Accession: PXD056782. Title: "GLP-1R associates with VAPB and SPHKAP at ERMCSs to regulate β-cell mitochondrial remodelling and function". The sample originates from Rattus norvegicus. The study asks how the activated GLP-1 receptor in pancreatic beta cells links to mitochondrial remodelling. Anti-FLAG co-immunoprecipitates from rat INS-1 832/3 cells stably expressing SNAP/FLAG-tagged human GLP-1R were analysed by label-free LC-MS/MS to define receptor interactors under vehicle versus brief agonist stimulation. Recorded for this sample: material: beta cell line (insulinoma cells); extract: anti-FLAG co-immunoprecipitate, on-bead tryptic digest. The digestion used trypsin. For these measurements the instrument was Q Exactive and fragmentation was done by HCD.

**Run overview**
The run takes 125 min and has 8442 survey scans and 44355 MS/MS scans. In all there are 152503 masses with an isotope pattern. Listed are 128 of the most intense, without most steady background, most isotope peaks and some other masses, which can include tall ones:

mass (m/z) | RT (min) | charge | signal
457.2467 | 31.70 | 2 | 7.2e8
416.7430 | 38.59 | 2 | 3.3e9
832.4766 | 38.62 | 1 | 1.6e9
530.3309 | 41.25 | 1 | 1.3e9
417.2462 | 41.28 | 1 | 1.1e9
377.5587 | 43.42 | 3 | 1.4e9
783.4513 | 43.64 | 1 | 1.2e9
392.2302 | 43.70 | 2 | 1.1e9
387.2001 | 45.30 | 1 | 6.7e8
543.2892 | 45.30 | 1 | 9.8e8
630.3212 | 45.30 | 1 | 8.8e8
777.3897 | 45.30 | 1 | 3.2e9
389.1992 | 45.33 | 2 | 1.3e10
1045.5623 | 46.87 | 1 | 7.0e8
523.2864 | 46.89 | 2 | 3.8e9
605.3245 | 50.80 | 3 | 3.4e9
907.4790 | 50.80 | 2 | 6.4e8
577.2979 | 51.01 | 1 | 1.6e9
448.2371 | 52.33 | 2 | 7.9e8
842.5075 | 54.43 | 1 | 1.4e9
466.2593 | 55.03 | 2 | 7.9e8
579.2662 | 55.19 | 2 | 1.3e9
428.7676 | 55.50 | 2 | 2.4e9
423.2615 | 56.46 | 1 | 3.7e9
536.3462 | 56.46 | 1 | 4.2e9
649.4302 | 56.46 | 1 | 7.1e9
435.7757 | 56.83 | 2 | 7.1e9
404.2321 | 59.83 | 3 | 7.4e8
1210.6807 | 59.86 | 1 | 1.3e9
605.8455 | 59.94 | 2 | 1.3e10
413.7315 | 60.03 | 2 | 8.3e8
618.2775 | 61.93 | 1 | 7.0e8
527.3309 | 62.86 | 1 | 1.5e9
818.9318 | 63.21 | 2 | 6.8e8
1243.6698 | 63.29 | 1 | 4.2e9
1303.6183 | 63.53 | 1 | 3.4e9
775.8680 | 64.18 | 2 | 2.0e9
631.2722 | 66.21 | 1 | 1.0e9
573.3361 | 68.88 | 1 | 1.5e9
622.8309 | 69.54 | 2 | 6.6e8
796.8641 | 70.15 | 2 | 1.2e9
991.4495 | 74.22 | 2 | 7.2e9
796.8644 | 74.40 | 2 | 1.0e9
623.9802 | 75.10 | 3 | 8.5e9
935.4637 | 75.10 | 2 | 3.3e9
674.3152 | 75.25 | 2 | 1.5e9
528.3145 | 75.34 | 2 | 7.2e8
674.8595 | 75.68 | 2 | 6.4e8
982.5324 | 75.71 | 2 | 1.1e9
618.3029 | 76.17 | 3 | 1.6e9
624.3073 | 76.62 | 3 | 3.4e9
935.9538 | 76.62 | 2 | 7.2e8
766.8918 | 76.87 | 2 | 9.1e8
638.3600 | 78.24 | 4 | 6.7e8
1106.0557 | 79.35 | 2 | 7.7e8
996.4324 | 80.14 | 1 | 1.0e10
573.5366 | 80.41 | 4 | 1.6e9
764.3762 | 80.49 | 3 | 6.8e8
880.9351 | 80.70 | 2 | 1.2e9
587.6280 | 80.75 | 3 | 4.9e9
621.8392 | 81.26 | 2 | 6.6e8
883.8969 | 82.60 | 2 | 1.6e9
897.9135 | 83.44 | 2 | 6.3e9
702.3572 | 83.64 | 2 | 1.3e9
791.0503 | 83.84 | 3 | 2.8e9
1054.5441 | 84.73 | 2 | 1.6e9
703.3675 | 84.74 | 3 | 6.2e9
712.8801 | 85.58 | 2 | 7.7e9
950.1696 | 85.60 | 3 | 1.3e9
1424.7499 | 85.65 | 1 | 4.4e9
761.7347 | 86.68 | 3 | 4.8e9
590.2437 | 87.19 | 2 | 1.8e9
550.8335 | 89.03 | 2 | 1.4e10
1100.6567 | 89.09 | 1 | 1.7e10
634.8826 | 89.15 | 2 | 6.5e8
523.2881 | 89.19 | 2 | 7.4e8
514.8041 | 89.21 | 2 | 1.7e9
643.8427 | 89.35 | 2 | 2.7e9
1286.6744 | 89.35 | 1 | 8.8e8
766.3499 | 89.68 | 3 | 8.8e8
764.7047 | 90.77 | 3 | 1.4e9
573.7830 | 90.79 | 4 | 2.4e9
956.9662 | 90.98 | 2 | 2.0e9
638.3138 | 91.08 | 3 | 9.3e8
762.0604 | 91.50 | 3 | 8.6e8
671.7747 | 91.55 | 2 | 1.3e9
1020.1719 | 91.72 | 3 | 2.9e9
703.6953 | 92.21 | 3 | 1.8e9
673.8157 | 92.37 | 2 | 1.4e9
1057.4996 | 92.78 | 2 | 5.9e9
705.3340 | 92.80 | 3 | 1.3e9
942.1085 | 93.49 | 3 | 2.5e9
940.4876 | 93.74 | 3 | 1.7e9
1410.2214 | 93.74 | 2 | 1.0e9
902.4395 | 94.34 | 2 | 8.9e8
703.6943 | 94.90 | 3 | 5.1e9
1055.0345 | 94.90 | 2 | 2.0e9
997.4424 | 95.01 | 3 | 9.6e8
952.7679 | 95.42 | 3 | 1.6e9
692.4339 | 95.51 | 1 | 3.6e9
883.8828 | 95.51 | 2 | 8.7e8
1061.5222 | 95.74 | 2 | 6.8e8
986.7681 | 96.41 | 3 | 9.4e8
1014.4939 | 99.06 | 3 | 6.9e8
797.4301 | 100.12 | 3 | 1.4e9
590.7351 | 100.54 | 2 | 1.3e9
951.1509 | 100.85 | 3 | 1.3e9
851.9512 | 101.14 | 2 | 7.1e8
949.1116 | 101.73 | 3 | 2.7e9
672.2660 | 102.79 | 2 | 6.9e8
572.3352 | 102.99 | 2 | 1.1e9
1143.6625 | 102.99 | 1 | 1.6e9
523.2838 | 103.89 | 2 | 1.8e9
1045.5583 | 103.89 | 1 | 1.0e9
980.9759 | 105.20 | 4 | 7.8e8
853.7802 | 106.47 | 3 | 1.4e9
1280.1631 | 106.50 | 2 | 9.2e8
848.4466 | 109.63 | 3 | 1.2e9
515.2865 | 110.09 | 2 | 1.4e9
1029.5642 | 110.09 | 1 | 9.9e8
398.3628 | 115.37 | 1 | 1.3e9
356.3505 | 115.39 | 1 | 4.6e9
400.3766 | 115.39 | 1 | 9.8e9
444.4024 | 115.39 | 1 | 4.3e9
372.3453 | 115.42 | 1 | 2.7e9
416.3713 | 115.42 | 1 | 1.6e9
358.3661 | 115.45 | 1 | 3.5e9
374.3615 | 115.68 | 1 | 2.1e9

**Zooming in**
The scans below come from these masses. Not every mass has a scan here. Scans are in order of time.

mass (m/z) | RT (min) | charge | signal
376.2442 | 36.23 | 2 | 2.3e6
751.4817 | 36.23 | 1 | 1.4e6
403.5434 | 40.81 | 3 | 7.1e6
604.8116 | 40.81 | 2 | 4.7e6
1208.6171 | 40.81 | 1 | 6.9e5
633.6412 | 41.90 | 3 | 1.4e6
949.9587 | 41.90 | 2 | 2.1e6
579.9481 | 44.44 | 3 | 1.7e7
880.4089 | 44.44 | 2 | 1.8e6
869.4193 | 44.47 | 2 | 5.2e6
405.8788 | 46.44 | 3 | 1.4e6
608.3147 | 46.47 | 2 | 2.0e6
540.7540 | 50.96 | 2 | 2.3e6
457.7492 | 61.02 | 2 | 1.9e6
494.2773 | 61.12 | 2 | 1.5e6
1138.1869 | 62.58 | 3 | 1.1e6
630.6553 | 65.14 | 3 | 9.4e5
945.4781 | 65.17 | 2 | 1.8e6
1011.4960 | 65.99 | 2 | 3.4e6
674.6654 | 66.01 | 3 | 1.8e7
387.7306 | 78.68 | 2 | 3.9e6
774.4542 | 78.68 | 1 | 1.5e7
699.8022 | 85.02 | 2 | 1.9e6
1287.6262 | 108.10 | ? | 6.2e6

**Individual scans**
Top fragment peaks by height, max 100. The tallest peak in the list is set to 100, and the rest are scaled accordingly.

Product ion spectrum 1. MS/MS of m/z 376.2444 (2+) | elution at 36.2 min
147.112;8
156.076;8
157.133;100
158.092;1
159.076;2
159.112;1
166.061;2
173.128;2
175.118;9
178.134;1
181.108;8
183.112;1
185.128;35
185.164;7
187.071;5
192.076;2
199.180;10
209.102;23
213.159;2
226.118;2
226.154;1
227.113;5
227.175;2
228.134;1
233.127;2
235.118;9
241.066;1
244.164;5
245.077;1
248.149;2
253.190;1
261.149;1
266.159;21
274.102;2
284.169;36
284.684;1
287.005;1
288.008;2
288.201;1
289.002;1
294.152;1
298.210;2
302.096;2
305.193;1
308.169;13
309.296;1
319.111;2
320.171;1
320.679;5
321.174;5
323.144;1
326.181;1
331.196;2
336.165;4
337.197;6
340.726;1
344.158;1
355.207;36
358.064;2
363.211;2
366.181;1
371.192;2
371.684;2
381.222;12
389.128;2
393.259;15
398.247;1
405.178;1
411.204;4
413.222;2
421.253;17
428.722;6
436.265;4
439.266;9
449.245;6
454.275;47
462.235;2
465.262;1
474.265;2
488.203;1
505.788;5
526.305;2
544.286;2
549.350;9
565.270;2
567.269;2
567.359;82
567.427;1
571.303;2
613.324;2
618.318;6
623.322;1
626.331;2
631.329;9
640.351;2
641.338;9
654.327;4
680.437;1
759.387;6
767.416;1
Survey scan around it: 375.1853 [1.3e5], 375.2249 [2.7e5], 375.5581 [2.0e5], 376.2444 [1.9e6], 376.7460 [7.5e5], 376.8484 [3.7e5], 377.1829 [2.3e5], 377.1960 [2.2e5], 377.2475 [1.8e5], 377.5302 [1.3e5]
First choice: AIIVAHK
P(correct): 0.99
Other possibilities: -
Fragment ions:
y1	147.112
a2	157.133
int AH-CO	181.108
b2	185.128
int IV-CO	185.164
int II-CO	199.180
int AH	209.102
int IV	213.159
int II	227.175
y2-H2O	266.159
y2	284.169
b3	298.210
int VAH	308.169
y3-H2O	337.197
y6++	340.726
y3	355.207
int IVAH	421.253
y4-H2O	436.265
y4	454.275
y5	567.359
y6	680.437

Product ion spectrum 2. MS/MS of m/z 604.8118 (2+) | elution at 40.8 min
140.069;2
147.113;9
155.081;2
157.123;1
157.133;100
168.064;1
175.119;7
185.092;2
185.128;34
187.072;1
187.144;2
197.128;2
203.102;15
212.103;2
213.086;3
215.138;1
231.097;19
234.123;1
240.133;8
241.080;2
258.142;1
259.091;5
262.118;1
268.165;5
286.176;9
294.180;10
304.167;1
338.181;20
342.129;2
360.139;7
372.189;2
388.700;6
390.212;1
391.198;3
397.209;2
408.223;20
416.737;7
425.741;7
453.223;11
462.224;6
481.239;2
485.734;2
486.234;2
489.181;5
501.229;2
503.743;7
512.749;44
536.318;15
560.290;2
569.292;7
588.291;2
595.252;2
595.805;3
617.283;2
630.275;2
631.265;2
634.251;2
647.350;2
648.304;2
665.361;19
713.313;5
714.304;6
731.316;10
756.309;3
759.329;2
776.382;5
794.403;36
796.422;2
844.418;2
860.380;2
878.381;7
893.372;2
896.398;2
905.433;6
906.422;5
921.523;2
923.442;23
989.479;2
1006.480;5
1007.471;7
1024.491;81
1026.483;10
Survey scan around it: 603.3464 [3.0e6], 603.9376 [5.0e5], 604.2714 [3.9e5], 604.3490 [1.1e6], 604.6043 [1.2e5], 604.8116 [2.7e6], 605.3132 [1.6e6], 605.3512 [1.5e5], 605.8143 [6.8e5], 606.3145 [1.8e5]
First choice: AITEEEKNFK
P(correct): 0.99
Other possibilities: -
Fragment ions:
y1	147.113
a2	157.133
b2	185.128
int IT-CO	187.144
int IT-H2O	197.128
int TE-CO	203.102
int TE-H2O	213.086
int IT	215.138
int TE	231.097
int NF-CO	234.123
int EK-H2O	240.133
int EE-H2O	241.080
int EK	258.142
int EE	259.091
int NF	262.118
b3-H2O	268.165
b3	286.176
y2	294.180
int TEE-H2O	342.129
int TEE	360.139
int EKN	372.189
y6-H2O++	388.700
y3-H2O	390.212
y3-NH3	391.198
b4-H2O	397.209
y3	408.223
y7-H2O++	453.223
y7++	462.224
int TEEE	489.181
int EEKN	501.229
y8-H2O++	503.743
y8++	512.749
y4	536.318
y9-H2O++	560.290
y9++	569.292
p-H2O++	595.805
y5-H2O	647.350
y5	665.361
y6	794.403
y7-H2O	905.433
y7-NH3	906.422
y7	923.442
y8-H2O	1006.480
y8-NH3	1007.471
y8	1024.491

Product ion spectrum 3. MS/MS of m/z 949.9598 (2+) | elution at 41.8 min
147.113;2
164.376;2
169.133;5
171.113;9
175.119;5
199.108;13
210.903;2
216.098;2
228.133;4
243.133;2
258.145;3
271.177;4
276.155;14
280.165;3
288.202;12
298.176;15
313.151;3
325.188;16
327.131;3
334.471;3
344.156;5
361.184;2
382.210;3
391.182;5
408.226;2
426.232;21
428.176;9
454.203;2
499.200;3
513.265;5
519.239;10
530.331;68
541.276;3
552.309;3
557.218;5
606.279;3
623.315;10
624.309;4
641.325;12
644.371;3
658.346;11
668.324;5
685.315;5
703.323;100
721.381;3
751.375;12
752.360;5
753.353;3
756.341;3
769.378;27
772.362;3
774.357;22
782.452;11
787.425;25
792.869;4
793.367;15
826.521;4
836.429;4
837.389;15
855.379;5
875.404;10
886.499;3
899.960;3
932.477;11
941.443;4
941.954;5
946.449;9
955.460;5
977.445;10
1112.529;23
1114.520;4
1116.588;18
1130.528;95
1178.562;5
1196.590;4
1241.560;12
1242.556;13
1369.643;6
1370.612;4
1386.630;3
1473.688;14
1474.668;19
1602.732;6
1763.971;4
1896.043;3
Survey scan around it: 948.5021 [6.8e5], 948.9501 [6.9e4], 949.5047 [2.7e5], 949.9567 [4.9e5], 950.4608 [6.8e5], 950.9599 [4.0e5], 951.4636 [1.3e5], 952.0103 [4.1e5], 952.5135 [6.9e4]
First choice: TPVQSQQPSATAPSGADEK
P(correct): 0.99
Other possibilities: -
Fragment ions:
y1	147.113
a2	171.113
b2	199.108
int QS	216.098
int VQ	228.133
y2-H2O	258.145
y2	276.155
b3-H2O	280.165
b3	298.176
int QPS	313.151
int PVQ	325.188
int QSQ	344.156
y3	391.182
b4-H2O	408.226
b4	426.232
int PSGAD	428.176
b5	513.265
y5	519.239
int PSGADE	557.218
y6	606.279
b6-H2O	623.315
b6	641.325
y7-H2O	685.315
y7	703.323
b7-H2O	751.375
b7-NH3	752.360
y8-H2O	756.341
b7	769.378
y8	774.357
y16-NH3++	792.869
y9	875.404
p-NH3++	941.443
y10	946.449
y12-H2O	1112.529
y12	1130.528
b12-H2O	1178.562
b12	1196.590
y13-NH3	1241.560
y13-NH3 isotope	1242.556
y14	1386.630
y15	1473.688

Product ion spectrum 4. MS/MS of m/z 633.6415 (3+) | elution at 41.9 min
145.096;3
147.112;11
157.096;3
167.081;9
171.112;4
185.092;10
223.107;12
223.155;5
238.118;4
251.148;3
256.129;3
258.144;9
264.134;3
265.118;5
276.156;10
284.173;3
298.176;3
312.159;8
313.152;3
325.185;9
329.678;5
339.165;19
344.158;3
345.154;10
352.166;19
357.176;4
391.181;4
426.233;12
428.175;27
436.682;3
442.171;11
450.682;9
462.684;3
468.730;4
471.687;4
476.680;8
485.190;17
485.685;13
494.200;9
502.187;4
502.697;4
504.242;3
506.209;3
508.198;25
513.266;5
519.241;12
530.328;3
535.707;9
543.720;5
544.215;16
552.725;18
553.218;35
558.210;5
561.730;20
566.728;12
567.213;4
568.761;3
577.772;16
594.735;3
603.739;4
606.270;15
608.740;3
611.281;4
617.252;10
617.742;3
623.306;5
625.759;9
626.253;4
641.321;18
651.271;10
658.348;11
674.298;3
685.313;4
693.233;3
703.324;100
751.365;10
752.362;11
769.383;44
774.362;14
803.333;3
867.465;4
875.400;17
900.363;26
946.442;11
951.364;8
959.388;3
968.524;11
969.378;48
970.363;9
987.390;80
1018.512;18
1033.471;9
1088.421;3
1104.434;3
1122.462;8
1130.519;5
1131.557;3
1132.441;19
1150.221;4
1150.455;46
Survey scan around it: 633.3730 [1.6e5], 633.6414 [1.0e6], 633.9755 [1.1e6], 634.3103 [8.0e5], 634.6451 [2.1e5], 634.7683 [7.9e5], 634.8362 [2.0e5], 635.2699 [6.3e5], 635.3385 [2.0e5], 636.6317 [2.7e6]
Same neutral mass as scan 3, at another charge and at about the same time. The peaks in common include that scan's y3, y5, y6, y7, y8, y9, y10 and y12.
First choice: TPVQSQQPSATAPSGADEK
P(correct): 0.99
Other possibilities: -
Fragment ions:
y1	147.112
a2	171.112
int PSA-H2O	238.118
int PSA	256.129
y2-H2O	258.144
y2	276.156
b3	298.176
int QPS	313.152
int PVQ	325.185
int QSQ	344.158
y7++	352.166
int PSAT	357.176
y3	391.181
b4	426.233
int PSGAD	428.175
b5	513.266
y5	519.241
y6	606.270
b6-H2O	623.306
b6	641.321
y7-H2O	685.313
y7	703.324
b7-H2O	751.365
b7-NH3	752.362
b7	769.383
y8	774.362
y9	875.400
y10	946.442
y11	1033.471
y12	1130.519

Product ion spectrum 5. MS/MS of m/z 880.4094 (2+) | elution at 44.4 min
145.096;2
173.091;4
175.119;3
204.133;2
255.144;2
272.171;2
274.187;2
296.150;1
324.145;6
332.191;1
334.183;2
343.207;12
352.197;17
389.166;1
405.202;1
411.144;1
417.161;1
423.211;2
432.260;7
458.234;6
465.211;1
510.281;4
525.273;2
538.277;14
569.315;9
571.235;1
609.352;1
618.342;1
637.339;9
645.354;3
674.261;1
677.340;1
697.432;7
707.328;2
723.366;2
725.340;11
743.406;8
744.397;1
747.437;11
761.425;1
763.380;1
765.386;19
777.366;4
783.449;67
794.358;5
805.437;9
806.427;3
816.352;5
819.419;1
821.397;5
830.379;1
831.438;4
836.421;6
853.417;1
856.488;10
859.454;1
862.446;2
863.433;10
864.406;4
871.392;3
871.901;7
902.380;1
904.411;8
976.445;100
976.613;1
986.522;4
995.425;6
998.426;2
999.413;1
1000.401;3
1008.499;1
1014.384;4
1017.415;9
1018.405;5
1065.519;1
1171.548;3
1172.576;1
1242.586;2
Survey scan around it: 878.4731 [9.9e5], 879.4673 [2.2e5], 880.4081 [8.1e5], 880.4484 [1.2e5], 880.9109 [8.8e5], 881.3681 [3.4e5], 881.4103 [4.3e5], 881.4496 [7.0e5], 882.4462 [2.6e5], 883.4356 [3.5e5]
First choice: TATDEAYKDPSNLQGK and a sodium ion in place of a proton (+21.982 Da), position not fixed by the fragments
P(correct): 0.40
Other possibilities: -
Fragment ions:
a2	145.096
b2	173.091
y2	204.133
y3	332.191
b4	389.166
b6-H2O	571.235
y7	743.406
y14++	794.358
p-H2O++	871.392
p-NH3++	871.901
b9-H2O	999.413
b9-NH3	1000.401
y9	1008.499
b9	1017.415
y11	1242.586

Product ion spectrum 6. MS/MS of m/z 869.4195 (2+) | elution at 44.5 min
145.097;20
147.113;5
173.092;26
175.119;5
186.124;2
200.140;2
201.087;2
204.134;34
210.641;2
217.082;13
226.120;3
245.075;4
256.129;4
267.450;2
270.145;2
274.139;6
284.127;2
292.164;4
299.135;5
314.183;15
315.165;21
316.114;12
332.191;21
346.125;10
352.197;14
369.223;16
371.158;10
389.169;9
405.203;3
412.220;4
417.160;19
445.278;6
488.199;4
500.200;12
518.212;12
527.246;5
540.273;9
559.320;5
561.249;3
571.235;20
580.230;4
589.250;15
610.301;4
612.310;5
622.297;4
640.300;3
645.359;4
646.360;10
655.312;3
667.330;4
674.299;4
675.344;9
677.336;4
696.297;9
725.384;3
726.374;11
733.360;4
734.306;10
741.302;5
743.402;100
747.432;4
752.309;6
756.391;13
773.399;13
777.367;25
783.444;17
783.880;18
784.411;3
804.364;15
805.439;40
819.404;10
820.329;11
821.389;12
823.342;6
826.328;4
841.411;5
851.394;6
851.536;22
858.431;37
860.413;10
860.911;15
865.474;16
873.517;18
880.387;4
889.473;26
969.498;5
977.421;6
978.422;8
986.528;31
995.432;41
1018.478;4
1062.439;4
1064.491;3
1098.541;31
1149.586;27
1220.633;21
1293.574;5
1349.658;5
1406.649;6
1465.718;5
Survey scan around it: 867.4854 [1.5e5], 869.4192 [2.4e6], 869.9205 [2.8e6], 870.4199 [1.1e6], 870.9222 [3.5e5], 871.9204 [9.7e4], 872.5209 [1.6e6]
First choice: TATDEAYKDPSNLQGK
P(correct): 0.99
Other possibilities: -
Fragment ions:
a2	145.097
y1	147.113
b2	173.092
y2-H2O	186.124
int EA	201.087
y2	204.134
int TD	217.082
int DE	245.075
b3-H2O	256.129
b3	274.139
int YK	292.164
int PSN	299.135
y3-H2O	314.183
y3-NH3	315.165
int DEA	316.114
y3	332.191
int TDE	346.125
b4-H2O	371.158
b4	389.169
int PSNL	412.220
int ATDE	417.160
y4	445.278
b5-H2O	500.200
b5	518.212
int PSNLQ	540.273
y5	559.320
a6	561.249
b6-H2O	571.235
b6	589.250
y6	646.360
y12++	675.344
y7-H2O	725.384
y7-NH3	726.374
b7-H2O	734.306
y7	743.402
b7	752.309
y8-NH3	841.411
y8	858.431
p-H2O++	860.413
p-NH3++	860.911
y9-NH3	969.498
b9-H2O	977.421
b9-NH3	978.422
y9	986.528
b9	995.432
y10	1149.586
y11	1220.633
b12	1293.574
y12	1349.658
b13	1406.649

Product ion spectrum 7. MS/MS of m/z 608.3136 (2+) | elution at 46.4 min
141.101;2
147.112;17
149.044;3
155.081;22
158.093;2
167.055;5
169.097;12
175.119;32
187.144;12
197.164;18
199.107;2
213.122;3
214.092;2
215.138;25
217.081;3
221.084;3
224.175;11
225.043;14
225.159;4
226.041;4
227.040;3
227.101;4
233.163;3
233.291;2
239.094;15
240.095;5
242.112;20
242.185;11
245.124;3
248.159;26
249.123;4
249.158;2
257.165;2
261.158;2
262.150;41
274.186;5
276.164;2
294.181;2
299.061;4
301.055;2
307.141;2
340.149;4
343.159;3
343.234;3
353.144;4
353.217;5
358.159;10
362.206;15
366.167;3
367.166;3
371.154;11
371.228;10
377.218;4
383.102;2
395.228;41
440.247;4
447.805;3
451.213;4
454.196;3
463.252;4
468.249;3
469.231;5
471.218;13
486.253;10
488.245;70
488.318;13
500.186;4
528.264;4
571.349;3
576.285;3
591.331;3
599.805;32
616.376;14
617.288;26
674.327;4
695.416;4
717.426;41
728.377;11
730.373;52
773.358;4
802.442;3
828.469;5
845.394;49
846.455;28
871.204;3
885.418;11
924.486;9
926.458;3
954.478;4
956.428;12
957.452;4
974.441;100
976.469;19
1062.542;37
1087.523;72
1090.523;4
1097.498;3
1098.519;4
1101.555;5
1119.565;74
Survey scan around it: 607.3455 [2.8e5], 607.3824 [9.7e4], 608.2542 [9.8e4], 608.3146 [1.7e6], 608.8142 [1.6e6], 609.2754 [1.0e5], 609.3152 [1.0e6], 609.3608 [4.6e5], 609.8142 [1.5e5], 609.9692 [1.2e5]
First choice: KLEDLEPESR
P(correct): 0.99
Other possibilities: -
Fragment ions:
y1-NH3	158.093
y1	175.119
int EP-CO	199.107
int ES	217.081
b2-H2O	224.175
b2-NH3	225.159
int EP	227.101
b2	242.185
y2-NH3	245.124
y2	262.150
int LED-H2O	340.149
a3	343.234
b3-H2O	353.217
int LED	358.159
b3	371.228
b4-H2O	468.249
b4-NH3	469.231
y4-NH3	471.218
b4	486.253
y4	488.245
p-NH3++	599.805
y5	617.288
b6	728.377
y6	730.373
y7	845.394
b8	954.478
y8-H2O	956.428
y8	974.441
y9	1087.523

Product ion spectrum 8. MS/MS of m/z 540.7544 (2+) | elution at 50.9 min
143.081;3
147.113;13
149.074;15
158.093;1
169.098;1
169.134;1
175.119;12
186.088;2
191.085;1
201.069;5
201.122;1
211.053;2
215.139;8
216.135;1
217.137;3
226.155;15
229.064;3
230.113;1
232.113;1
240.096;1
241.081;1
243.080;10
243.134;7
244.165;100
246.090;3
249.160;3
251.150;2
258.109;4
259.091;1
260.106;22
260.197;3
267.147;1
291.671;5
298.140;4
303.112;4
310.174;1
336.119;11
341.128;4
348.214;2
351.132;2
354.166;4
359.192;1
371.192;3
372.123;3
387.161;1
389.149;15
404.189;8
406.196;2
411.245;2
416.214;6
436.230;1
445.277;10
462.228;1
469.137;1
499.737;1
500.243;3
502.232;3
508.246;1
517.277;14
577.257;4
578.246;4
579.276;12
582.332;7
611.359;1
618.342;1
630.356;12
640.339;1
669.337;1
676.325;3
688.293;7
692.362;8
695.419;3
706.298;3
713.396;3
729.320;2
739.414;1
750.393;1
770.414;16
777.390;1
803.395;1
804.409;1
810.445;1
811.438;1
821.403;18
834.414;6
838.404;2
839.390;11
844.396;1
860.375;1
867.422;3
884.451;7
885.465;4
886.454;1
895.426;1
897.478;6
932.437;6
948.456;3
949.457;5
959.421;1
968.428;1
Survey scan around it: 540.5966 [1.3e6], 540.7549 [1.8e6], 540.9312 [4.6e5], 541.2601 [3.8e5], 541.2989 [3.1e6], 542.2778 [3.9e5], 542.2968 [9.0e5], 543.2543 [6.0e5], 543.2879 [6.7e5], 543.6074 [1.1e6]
First choice: MQELYGDPK
P(correct): 0.99
Other possibilities: -
Fragment ions:
y1	147.113
int EL-CO	215.139
y2-H2O	226.155
int QE-CO	230.113
a2	232.113
int QE-H2O	240.096
b2-NH3	243.080
int EL	243.134
y2	244.165
int QE	258.109
b2	260.106
int YGD	336.119
y3	359.192
int QEL	371.192
b3-NH3	372.123
b3	389.149
int ELY	406.196
y4	416.214
b4	502.232
y5	579.276
y6	692.362
y7-H2O	803.395
y7	821.403
y8-NH3	932.437
y8	949.457
Probable co-eluting peptide: MNGM[+15.9949]LLNDR [z=2] - y1 175.119, b2 246.090, b3 303.112, y3 404.189, y5 630.356, y6 777.390, y7 834.414, y8 948.456

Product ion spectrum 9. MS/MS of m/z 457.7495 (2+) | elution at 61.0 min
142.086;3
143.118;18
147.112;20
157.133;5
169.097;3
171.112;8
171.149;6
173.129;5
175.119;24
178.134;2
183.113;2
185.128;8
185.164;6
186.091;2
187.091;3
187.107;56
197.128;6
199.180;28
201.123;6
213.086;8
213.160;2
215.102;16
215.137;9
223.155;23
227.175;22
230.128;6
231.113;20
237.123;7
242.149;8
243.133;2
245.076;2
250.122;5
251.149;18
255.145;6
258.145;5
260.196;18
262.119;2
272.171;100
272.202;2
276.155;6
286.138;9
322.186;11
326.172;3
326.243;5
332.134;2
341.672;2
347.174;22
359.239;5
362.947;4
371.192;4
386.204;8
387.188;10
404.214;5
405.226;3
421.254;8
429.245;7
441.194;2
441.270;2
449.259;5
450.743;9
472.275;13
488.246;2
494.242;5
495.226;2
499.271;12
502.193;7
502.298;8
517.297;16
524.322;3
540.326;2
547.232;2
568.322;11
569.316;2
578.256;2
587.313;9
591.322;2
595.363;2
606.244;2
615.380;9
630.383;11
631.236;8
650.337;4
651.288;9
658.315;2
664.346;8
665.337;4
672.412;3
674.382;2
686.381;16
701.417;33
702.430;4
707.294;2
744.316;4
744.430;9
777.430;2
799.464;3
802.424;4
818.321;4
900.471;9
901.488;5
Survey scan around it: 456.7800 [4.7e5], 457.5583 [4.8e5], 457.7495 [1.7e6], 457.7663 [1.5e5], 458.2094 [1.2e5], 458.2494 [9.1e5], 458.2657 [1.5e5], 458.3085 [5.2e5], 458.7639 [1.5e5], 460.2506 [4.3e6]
First choice: HIAVFPCK
P(correct): 0.99
Other possibilities: -
Fragment ions:
y1	147.112
a2	223.155
y2	250.122
b2	251.149
b3	322.186
y3	347.174
b4	421.254
y4	494.242
a5	540.326
b5	568.322
y6	664.346
y7	777.430

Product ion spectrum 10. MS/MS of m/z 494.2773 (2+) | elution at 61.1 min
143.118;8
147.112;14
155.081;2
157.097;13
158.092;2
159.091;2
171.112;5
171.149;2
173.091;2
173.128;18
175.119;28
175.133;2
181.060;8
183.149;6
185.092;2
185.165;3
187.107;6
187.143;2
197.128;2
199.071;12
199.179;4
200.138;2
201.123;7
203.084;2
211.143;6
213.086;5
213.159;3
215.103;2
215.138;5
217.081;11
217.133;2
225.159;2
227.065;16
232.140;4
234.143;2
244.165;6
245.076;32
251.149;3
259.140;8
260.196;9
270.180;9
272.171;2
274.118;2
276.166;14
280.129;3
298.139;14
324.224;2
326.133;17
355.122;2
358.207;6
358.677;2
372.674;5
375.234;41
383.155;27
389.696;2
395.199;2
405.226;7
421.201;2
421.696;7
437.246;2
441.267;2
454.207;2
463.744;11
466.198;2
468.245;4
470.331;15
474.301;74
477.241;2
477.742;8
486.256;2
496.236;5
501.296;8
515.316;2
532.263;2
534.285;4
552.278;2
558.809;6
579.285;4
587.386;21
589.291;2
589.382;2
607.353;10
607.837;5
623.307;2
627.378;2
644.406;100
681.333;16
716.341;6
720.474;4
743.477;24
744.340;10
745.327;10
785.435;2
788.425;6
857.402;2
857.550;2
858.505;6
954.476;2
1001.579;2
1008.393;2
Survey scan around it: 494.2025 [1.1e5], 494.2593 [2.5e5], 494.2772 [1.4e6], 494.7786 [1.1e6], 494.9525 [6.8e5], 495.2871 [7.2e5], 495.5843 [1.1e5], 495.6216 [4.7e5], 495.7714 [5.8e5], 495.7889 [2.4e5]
First choice: EDVGLVVTR
P(correct): 0.99
Other possibilities: -
Fragment ions:
int GL-CO	143.118
int VG	157.097
y1-NH3	158.092
int GL	171.112
int VT-CO	173.128
y1	175.119
int LV-CO	185.165
int DV-CO	187.107
int VT	201.123
int LV	213.159
int DV	215.103
a2	217.081
b2-H2O	227.065
b2	245.076
y2-NH3	259.140
int VGL	270.180
y2	276.166
b3-H2O	326.133
y3-NH3	358.207
y3	375.234
b4-H2O	383.155
y4	474.301
b5-H2O	496.236
y5	587.386
y6-NH3	627.378
y6	644.406
y7	743.477
y8	858.505

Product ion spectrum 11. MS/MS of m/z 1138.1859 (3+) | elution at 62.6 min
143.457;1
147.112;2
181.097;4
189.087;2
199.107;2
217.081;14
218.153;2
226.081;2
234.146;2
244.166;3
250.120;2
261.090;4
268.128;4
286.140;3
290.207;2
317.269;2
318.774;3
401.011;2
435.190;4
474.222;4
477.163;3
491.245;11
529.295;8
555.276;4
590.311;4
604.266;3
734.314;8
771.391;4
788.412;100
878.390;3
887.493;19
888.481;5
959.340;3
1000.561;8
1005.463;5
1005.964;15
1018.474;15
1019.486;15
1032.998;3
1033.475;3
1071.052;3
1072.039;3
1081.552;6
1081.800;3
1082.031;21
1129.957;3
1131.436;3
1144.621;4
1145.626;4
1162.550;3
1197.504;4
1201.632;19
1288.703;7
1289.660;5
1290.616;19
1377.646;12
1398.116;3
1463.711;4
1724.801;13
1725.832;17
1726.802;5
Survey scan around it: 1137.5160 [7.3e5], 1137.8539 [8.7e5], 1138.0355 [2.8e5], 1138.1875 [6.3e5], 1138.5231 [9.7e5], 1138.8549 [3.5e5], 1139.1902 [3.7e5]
First choice: SEMENQEQIEESKEQESSSGGSLVPTVQESK isolated at M+2
P(correct): 0.80
Other possibilities: SEMENQEQIEESKEQ[+0.9840]ESSSGGSLVPTVQESK isolated at M+1, probability 0.05
Fragment ions (top candidate):
y1	147.112
int PT-H2O	181.097
a2	189.087
int PT	199.107
b2	217.081
y2	234.146
int EM	261.090
y4-NH3	474.222
b4	477.163
y4	491.245
int PTVQE	555.276
y5	590.311
y7-NH3	771.391
y7	788.412
b8-NH3	959.340
y9	1000.561
y11	1144.621
y11 isotope	1145.626
y12	1201.632

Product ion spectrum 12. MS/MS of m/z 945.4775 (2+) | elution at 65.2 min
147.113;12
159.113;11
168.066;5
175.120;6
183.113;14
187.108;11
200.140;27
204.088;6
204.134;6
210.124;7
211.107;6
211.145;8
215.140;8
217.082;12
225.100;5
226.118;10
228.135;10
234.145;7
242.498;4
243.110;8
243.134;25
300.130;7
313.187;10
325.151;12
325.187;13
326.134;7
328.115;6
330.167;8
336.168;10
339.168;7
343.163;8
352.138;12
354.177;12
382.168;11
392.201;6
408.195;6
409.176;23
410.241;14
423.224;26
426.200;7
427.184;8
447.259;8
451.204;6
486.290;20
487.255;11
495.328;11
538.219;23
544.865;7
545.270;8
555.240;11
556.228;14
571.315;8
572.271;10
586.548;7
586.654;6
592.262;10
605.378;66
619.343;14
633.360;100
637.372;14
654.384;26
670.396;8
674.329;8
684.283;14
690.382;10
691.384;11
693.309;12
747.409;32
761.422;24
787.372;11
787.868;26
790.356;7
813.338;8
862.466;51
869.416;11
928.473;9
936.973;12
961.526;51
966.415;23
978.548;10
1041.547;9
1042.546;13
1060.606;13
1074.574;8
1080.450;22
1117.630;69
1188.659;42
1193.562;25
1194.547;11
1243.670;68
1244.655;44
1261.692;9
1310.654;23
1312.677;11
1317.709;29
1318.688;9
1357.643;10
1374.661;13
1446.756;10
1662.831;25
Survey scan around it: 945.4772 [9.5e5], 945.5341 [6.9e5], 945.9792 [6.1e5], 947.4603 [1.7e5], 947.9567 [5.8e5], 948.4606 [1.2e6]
First choice: QVDTEEAGVVTAATASNVK
P(correct): 0.99
Other possibilities: -
Fragment ions:
y1	147.113
a2	200.140
b2-H2O	210.124
b2-NH3	211.107
b2	228.135
b3-H2O	325.151
b3-NH3	326.134
b3	343.163
y9-NH3++	423.224
b4-H2O	426.200
b4-NH3	427.184
y4	447.259
b5-H2O	555.240
b5-NH3	556.228
y6	619.343
b6-H2O	684.283
y7	690.382
y8	761.422
b8-NH3	813.338
y9	862.466
p-NH3++	936.973
y10	961.526
y11	1060.606
y12	1117.630
y13	1188.659
y14	1317.709
y15	1446.756
y17	1662.831

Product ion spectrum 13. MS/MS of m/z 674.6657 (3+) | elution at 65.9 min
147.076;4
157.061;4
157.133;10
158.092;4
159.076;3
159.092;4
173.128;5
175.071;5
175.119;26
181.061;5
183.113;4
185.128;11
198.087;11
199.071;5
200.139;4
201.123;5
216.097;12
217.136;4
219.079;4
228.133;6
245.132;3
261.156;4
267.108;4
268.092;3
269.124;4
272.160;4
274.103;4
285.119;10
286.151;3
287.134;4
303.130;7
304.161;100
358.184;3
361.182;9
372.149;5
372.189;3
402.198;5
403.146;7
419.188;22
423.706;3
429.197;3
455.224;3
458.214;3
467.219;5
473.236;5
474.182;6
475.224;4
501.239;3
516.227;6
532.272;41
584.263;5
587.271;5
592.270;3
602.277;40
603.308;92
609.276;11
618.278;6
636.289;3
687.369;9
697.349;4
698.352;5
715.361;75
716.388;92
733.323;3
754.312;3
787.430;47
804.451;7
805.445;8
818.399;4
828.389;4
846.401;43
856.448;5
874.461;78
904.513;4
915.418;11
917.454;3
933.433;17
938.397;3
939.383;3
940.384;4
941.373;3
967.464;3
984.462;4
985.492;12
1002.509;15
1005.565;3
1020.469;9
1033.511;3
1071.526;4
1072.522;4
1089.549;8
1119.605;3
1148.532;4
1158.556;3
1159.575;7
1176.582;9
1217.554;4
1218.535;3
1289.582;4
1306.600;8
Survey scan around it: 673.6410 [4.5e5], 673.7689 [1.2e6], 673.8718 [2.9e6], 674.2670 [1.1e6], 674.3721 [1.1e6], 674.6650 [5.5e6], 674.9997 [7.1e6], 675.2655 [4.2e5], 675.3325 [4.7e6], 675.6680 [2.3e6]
First choice: KASDAEIMSSQSALALDER
P(correct): 0.99
Other possibilities: -
Fragment ions:
int SS-CO	147.076
int SS-H2O	157.061
int AL-CO	157.133
y1-NH3	158.092
int AS	159.076
int SS	175.071
y1	175.119
b2-NH3	183.113
int AL	185.128
int SQ-H2O	198.087
b2	200.139
int SQ	216.097
int IM-CO	217.136
int MS	219.079
int IM	245.132
int SAL	272.160
int ASD	274.103
int SSQ-H2O	285.119
y2-H2O	286.151
y2-NH3	287.134
int SSQ	303.130
y2	304.161
b7++	358.184
b4	402.198
int SDAE	403.146
y3	419.188
b8++	423.706
int DAEI	429.197
b5-H2O	455.224
b9-H2O++	458.214
b9++	467.219
b5	473.236
y4	532.272
b6-H2O	584.263
b6	602.277
y5	603.308
b12-H2O++	609.276
b12++	618.278
a7	687.369
b7-H2O	697.349
b7	715.361
y6	716.388
y7	787.430
b8-H2O	828.389
b8	846.401
y8-H2O	856.448
y8	874.461
b9-H2O	915.418
b9	933.433
y9-NH3	985.492
b10	1020.469
y10-NH3	1072.522
y10	1089.549
b11	1148.532
y11	1176.582
b12-H2O	1217.554
b12-NH3	1218.535
b13	1306.600

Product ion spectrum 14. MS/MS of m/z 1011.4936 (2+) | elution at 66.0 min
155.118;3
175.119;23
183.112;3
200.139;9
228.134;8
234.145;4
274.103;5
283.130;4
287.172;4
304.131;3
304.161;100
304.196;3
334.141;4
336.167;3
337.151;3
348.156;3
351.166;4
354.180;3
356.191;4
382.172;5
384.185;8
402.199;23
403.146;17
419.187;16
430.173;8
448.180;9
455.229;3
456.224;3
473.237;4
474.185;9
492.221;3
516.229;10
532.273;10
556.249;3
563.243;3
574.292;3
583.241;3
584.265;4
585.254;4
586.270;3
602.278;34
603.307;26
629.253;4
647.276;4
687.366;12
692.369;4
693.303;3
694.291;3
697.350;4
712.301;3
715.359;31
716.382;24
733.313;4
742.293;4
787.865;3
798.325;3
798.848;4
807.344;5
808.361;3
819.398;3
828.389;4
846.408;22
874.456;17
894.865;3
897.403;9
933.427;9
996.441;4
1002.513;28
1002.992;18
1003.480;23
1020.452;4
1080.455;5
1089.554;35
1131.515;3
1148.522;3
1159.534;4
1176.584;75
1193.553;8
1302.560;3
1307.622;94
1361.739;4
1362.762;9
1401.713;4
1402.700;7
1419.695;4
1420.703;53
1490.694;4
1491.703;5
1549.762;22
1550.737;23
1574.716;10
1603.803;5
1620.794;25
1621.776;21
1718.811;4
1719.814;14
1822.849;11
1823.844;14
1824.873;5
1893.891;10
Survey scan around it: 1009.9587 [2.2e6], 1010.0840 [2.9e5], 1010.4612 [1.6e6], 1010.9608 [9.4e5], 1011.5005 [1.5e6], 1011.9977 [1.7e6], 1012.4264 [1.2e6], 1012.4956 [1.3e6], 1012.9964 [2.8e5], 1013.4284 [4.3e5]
The same neutral mass as scan 13, at another charge and at about the same time. Recurring here: that scan's y2, y3, y4, y5, y6, y8, y10 and y11.
First choice: KASDAEIMSSQSALALDER
P(correct): 0.99
Other possibilities: -
Fragment ions:
y1	175.119
b2-NH3	183.112
b2	200.139
int ASD	274.103
b3	287.172
y2	304.161
b4-H2O	384.185
b4	402.199
int SDAE	403.146
y3	419.187
b5-H2O	455.229
b5	473.237
y4	532.273
b6-H2O	584.265
b6-NH3	585.254
b6	602.278
y5	603.307
a7	687.366
b7-H2O	697.350
b7	715.359
y6	716.382
b8-H2O	828.389
b8	846.408
y8	874.456
b9	933.427
y9	1002.513
p-NH3++	1002.992
b10	1020.452
y10	1089.554
b11-NH3	1131.515
b11	1148.522
y11	1176.584
y12	1307.622
y13-H2O	1402.700
b14	1419.695
y13	1420.703
b15	1490.694
b15 isotope	1491.703
y14	1549.762
b16	1603.803
y15	1620.794
b17	1718.811
y17	1822.849
y17 isotope	1823.844
y18	1893.891

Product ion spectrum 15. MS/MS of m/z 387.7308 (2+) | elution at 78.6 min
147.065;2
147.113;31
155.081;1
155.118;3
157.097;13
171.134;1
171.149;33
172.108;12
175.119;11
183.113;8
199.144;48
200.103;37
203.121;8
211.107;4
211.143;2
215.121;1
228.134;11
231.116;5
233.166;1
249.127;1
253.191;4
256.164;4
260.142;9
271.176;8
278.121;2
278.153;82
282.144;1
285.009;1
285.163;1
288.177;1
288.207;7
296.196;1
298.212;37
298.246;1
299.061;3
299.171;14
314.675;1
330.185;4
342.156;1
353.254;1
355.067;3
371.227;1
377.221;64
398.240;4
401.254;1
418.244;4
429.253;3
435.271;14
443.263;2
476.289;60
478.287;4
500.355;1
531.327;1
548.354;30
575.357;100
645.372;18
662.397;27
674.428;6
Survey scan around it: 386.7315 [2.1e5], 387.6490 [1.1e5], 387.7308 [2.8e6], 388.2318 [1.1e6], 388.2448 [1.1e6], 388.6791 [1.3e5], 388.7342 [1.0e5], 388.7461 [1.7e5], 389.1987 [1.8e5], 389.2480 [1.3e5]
First choice: [+43.0058]-GVVVVMK
P(correct): 0.85
Other possibilities: -
Fragment ions:
y1	147.113
int VV-CO	171.149
a2	172.108
int VV	199.144
b2	200.103
int VM-CO	203.121
int VM	231.116
y2-H2O	260.142
a3	271.176
y2	278.153
int VVV	298.212
b3	299.171
int VVM	330.185
y3	377.221
b4	398.240
int VVVM	429.253
y4	476.289
y5	575.357
y6	674.428

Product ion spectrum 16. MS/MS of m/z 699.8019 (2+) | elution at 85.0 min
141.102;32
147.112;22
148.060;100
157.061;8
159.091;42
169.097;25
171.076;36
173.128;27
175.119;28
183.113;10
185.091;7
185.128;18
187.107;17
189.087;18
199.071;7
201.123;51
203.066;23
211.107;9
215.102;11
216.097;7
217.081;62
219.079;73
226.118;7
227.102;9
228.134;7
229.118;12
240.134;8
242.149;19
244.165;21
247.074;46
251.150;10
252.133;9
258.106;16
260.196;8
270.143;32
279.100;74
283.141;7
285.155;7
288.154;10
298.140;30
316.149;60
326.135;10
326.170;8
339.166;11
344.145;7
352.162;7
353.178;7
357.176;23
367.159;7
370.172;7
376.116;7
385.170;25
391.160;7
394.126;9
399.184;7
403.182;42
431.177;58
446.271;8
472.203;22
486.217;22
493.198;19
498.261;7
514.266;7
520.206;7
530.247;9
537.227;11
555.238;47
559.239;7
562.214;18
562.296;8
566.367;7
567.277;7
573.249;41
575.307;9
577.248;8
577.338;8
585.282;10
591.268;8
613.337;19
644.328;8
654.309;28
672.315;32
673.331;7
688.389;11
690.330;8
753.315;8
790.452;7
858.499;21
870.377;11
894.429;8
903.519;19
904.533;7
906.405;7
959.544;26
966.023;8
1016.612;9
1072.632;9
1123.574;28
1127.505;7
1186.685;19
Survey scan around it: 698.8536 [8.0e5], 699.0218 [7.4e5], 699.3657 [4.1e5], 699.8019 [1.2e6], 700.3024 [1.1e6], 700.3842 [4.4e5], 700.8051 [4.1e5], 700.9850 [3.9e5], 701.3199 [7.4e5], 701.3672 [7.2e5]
First choice: SDISSTVSEVDME
P(correct): 0.99
Other possibilities: -
Fragment ions:
y1	148.060
b2	203.066
y2	279.100
a3	288.154
b3-H2O	298.140
b3	316.149
int EVD-H2O	326.135
int EVD	344.145
y3-H2O	376.116
b4-H2O	385.170
y3	394.126
b4	403.182
int SEVD	431.177
b5-H2O	472.203
y4	493.198
b6-H2O	573.249
b6	591.268
b7-H2O	672.315
b7	690.330
b9	906.405

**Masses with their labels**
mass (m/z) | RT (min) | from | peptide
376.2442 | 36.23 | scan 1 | AIIVAHK
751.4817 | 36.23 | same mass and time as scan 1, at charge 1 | AIIVAHK
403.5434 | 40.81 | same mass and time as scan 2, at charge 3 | AITEEEKNFK
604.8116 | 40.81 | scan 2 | AITEEEKNFK
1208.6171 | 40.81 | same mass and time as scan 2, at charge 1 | AITEEEKNFK
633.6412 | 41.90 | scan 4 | TPVQSQQPSATAPSGADEK
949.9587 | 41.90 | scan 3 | TPVQSQQPSATAPSGADEK
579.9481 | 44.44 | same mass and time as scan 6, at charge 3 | TATDEAYKDPSNLQGK
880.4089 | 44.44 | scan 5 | TATDEAYKDPSNLQGK, carrying a sodium ion in place of a proton (+21.982 Da) at an undetermined site (only a guess)
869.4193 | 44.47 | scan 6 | TATDEAYKDPSNLQGK
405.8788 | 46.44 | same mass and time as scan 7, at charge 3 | KLEDLEPESR
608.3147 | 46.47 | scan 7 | KLEDLEPESR
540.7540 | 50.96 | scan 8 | MQELYGDPK
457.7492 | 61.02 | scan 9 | HIAVFPCK
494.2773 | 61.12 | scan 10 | EDVGLVVTR
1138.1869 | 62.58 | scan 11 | SEMENQEQIEESKEQESSSGGSLVPTVQESK isolated at M+2 (uncertain)
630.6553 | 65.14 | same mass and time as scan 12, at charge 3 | QVDTEEAGVVTAATASNVK
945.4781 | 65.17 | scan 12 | QVDTEEAGVVTAATASNVK
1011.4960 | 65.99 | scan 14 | KASDAEIMSSQSALALDER
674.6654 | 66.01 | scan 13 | KASDAEIMSSQSALALDER
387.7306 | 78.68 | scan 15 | [+43.0058]-GVVVVMK
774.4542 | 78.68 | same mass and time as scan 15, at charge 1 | [+43.0058]-GVVVVMK
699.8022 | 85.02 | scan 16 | SDISSTVSEVDME
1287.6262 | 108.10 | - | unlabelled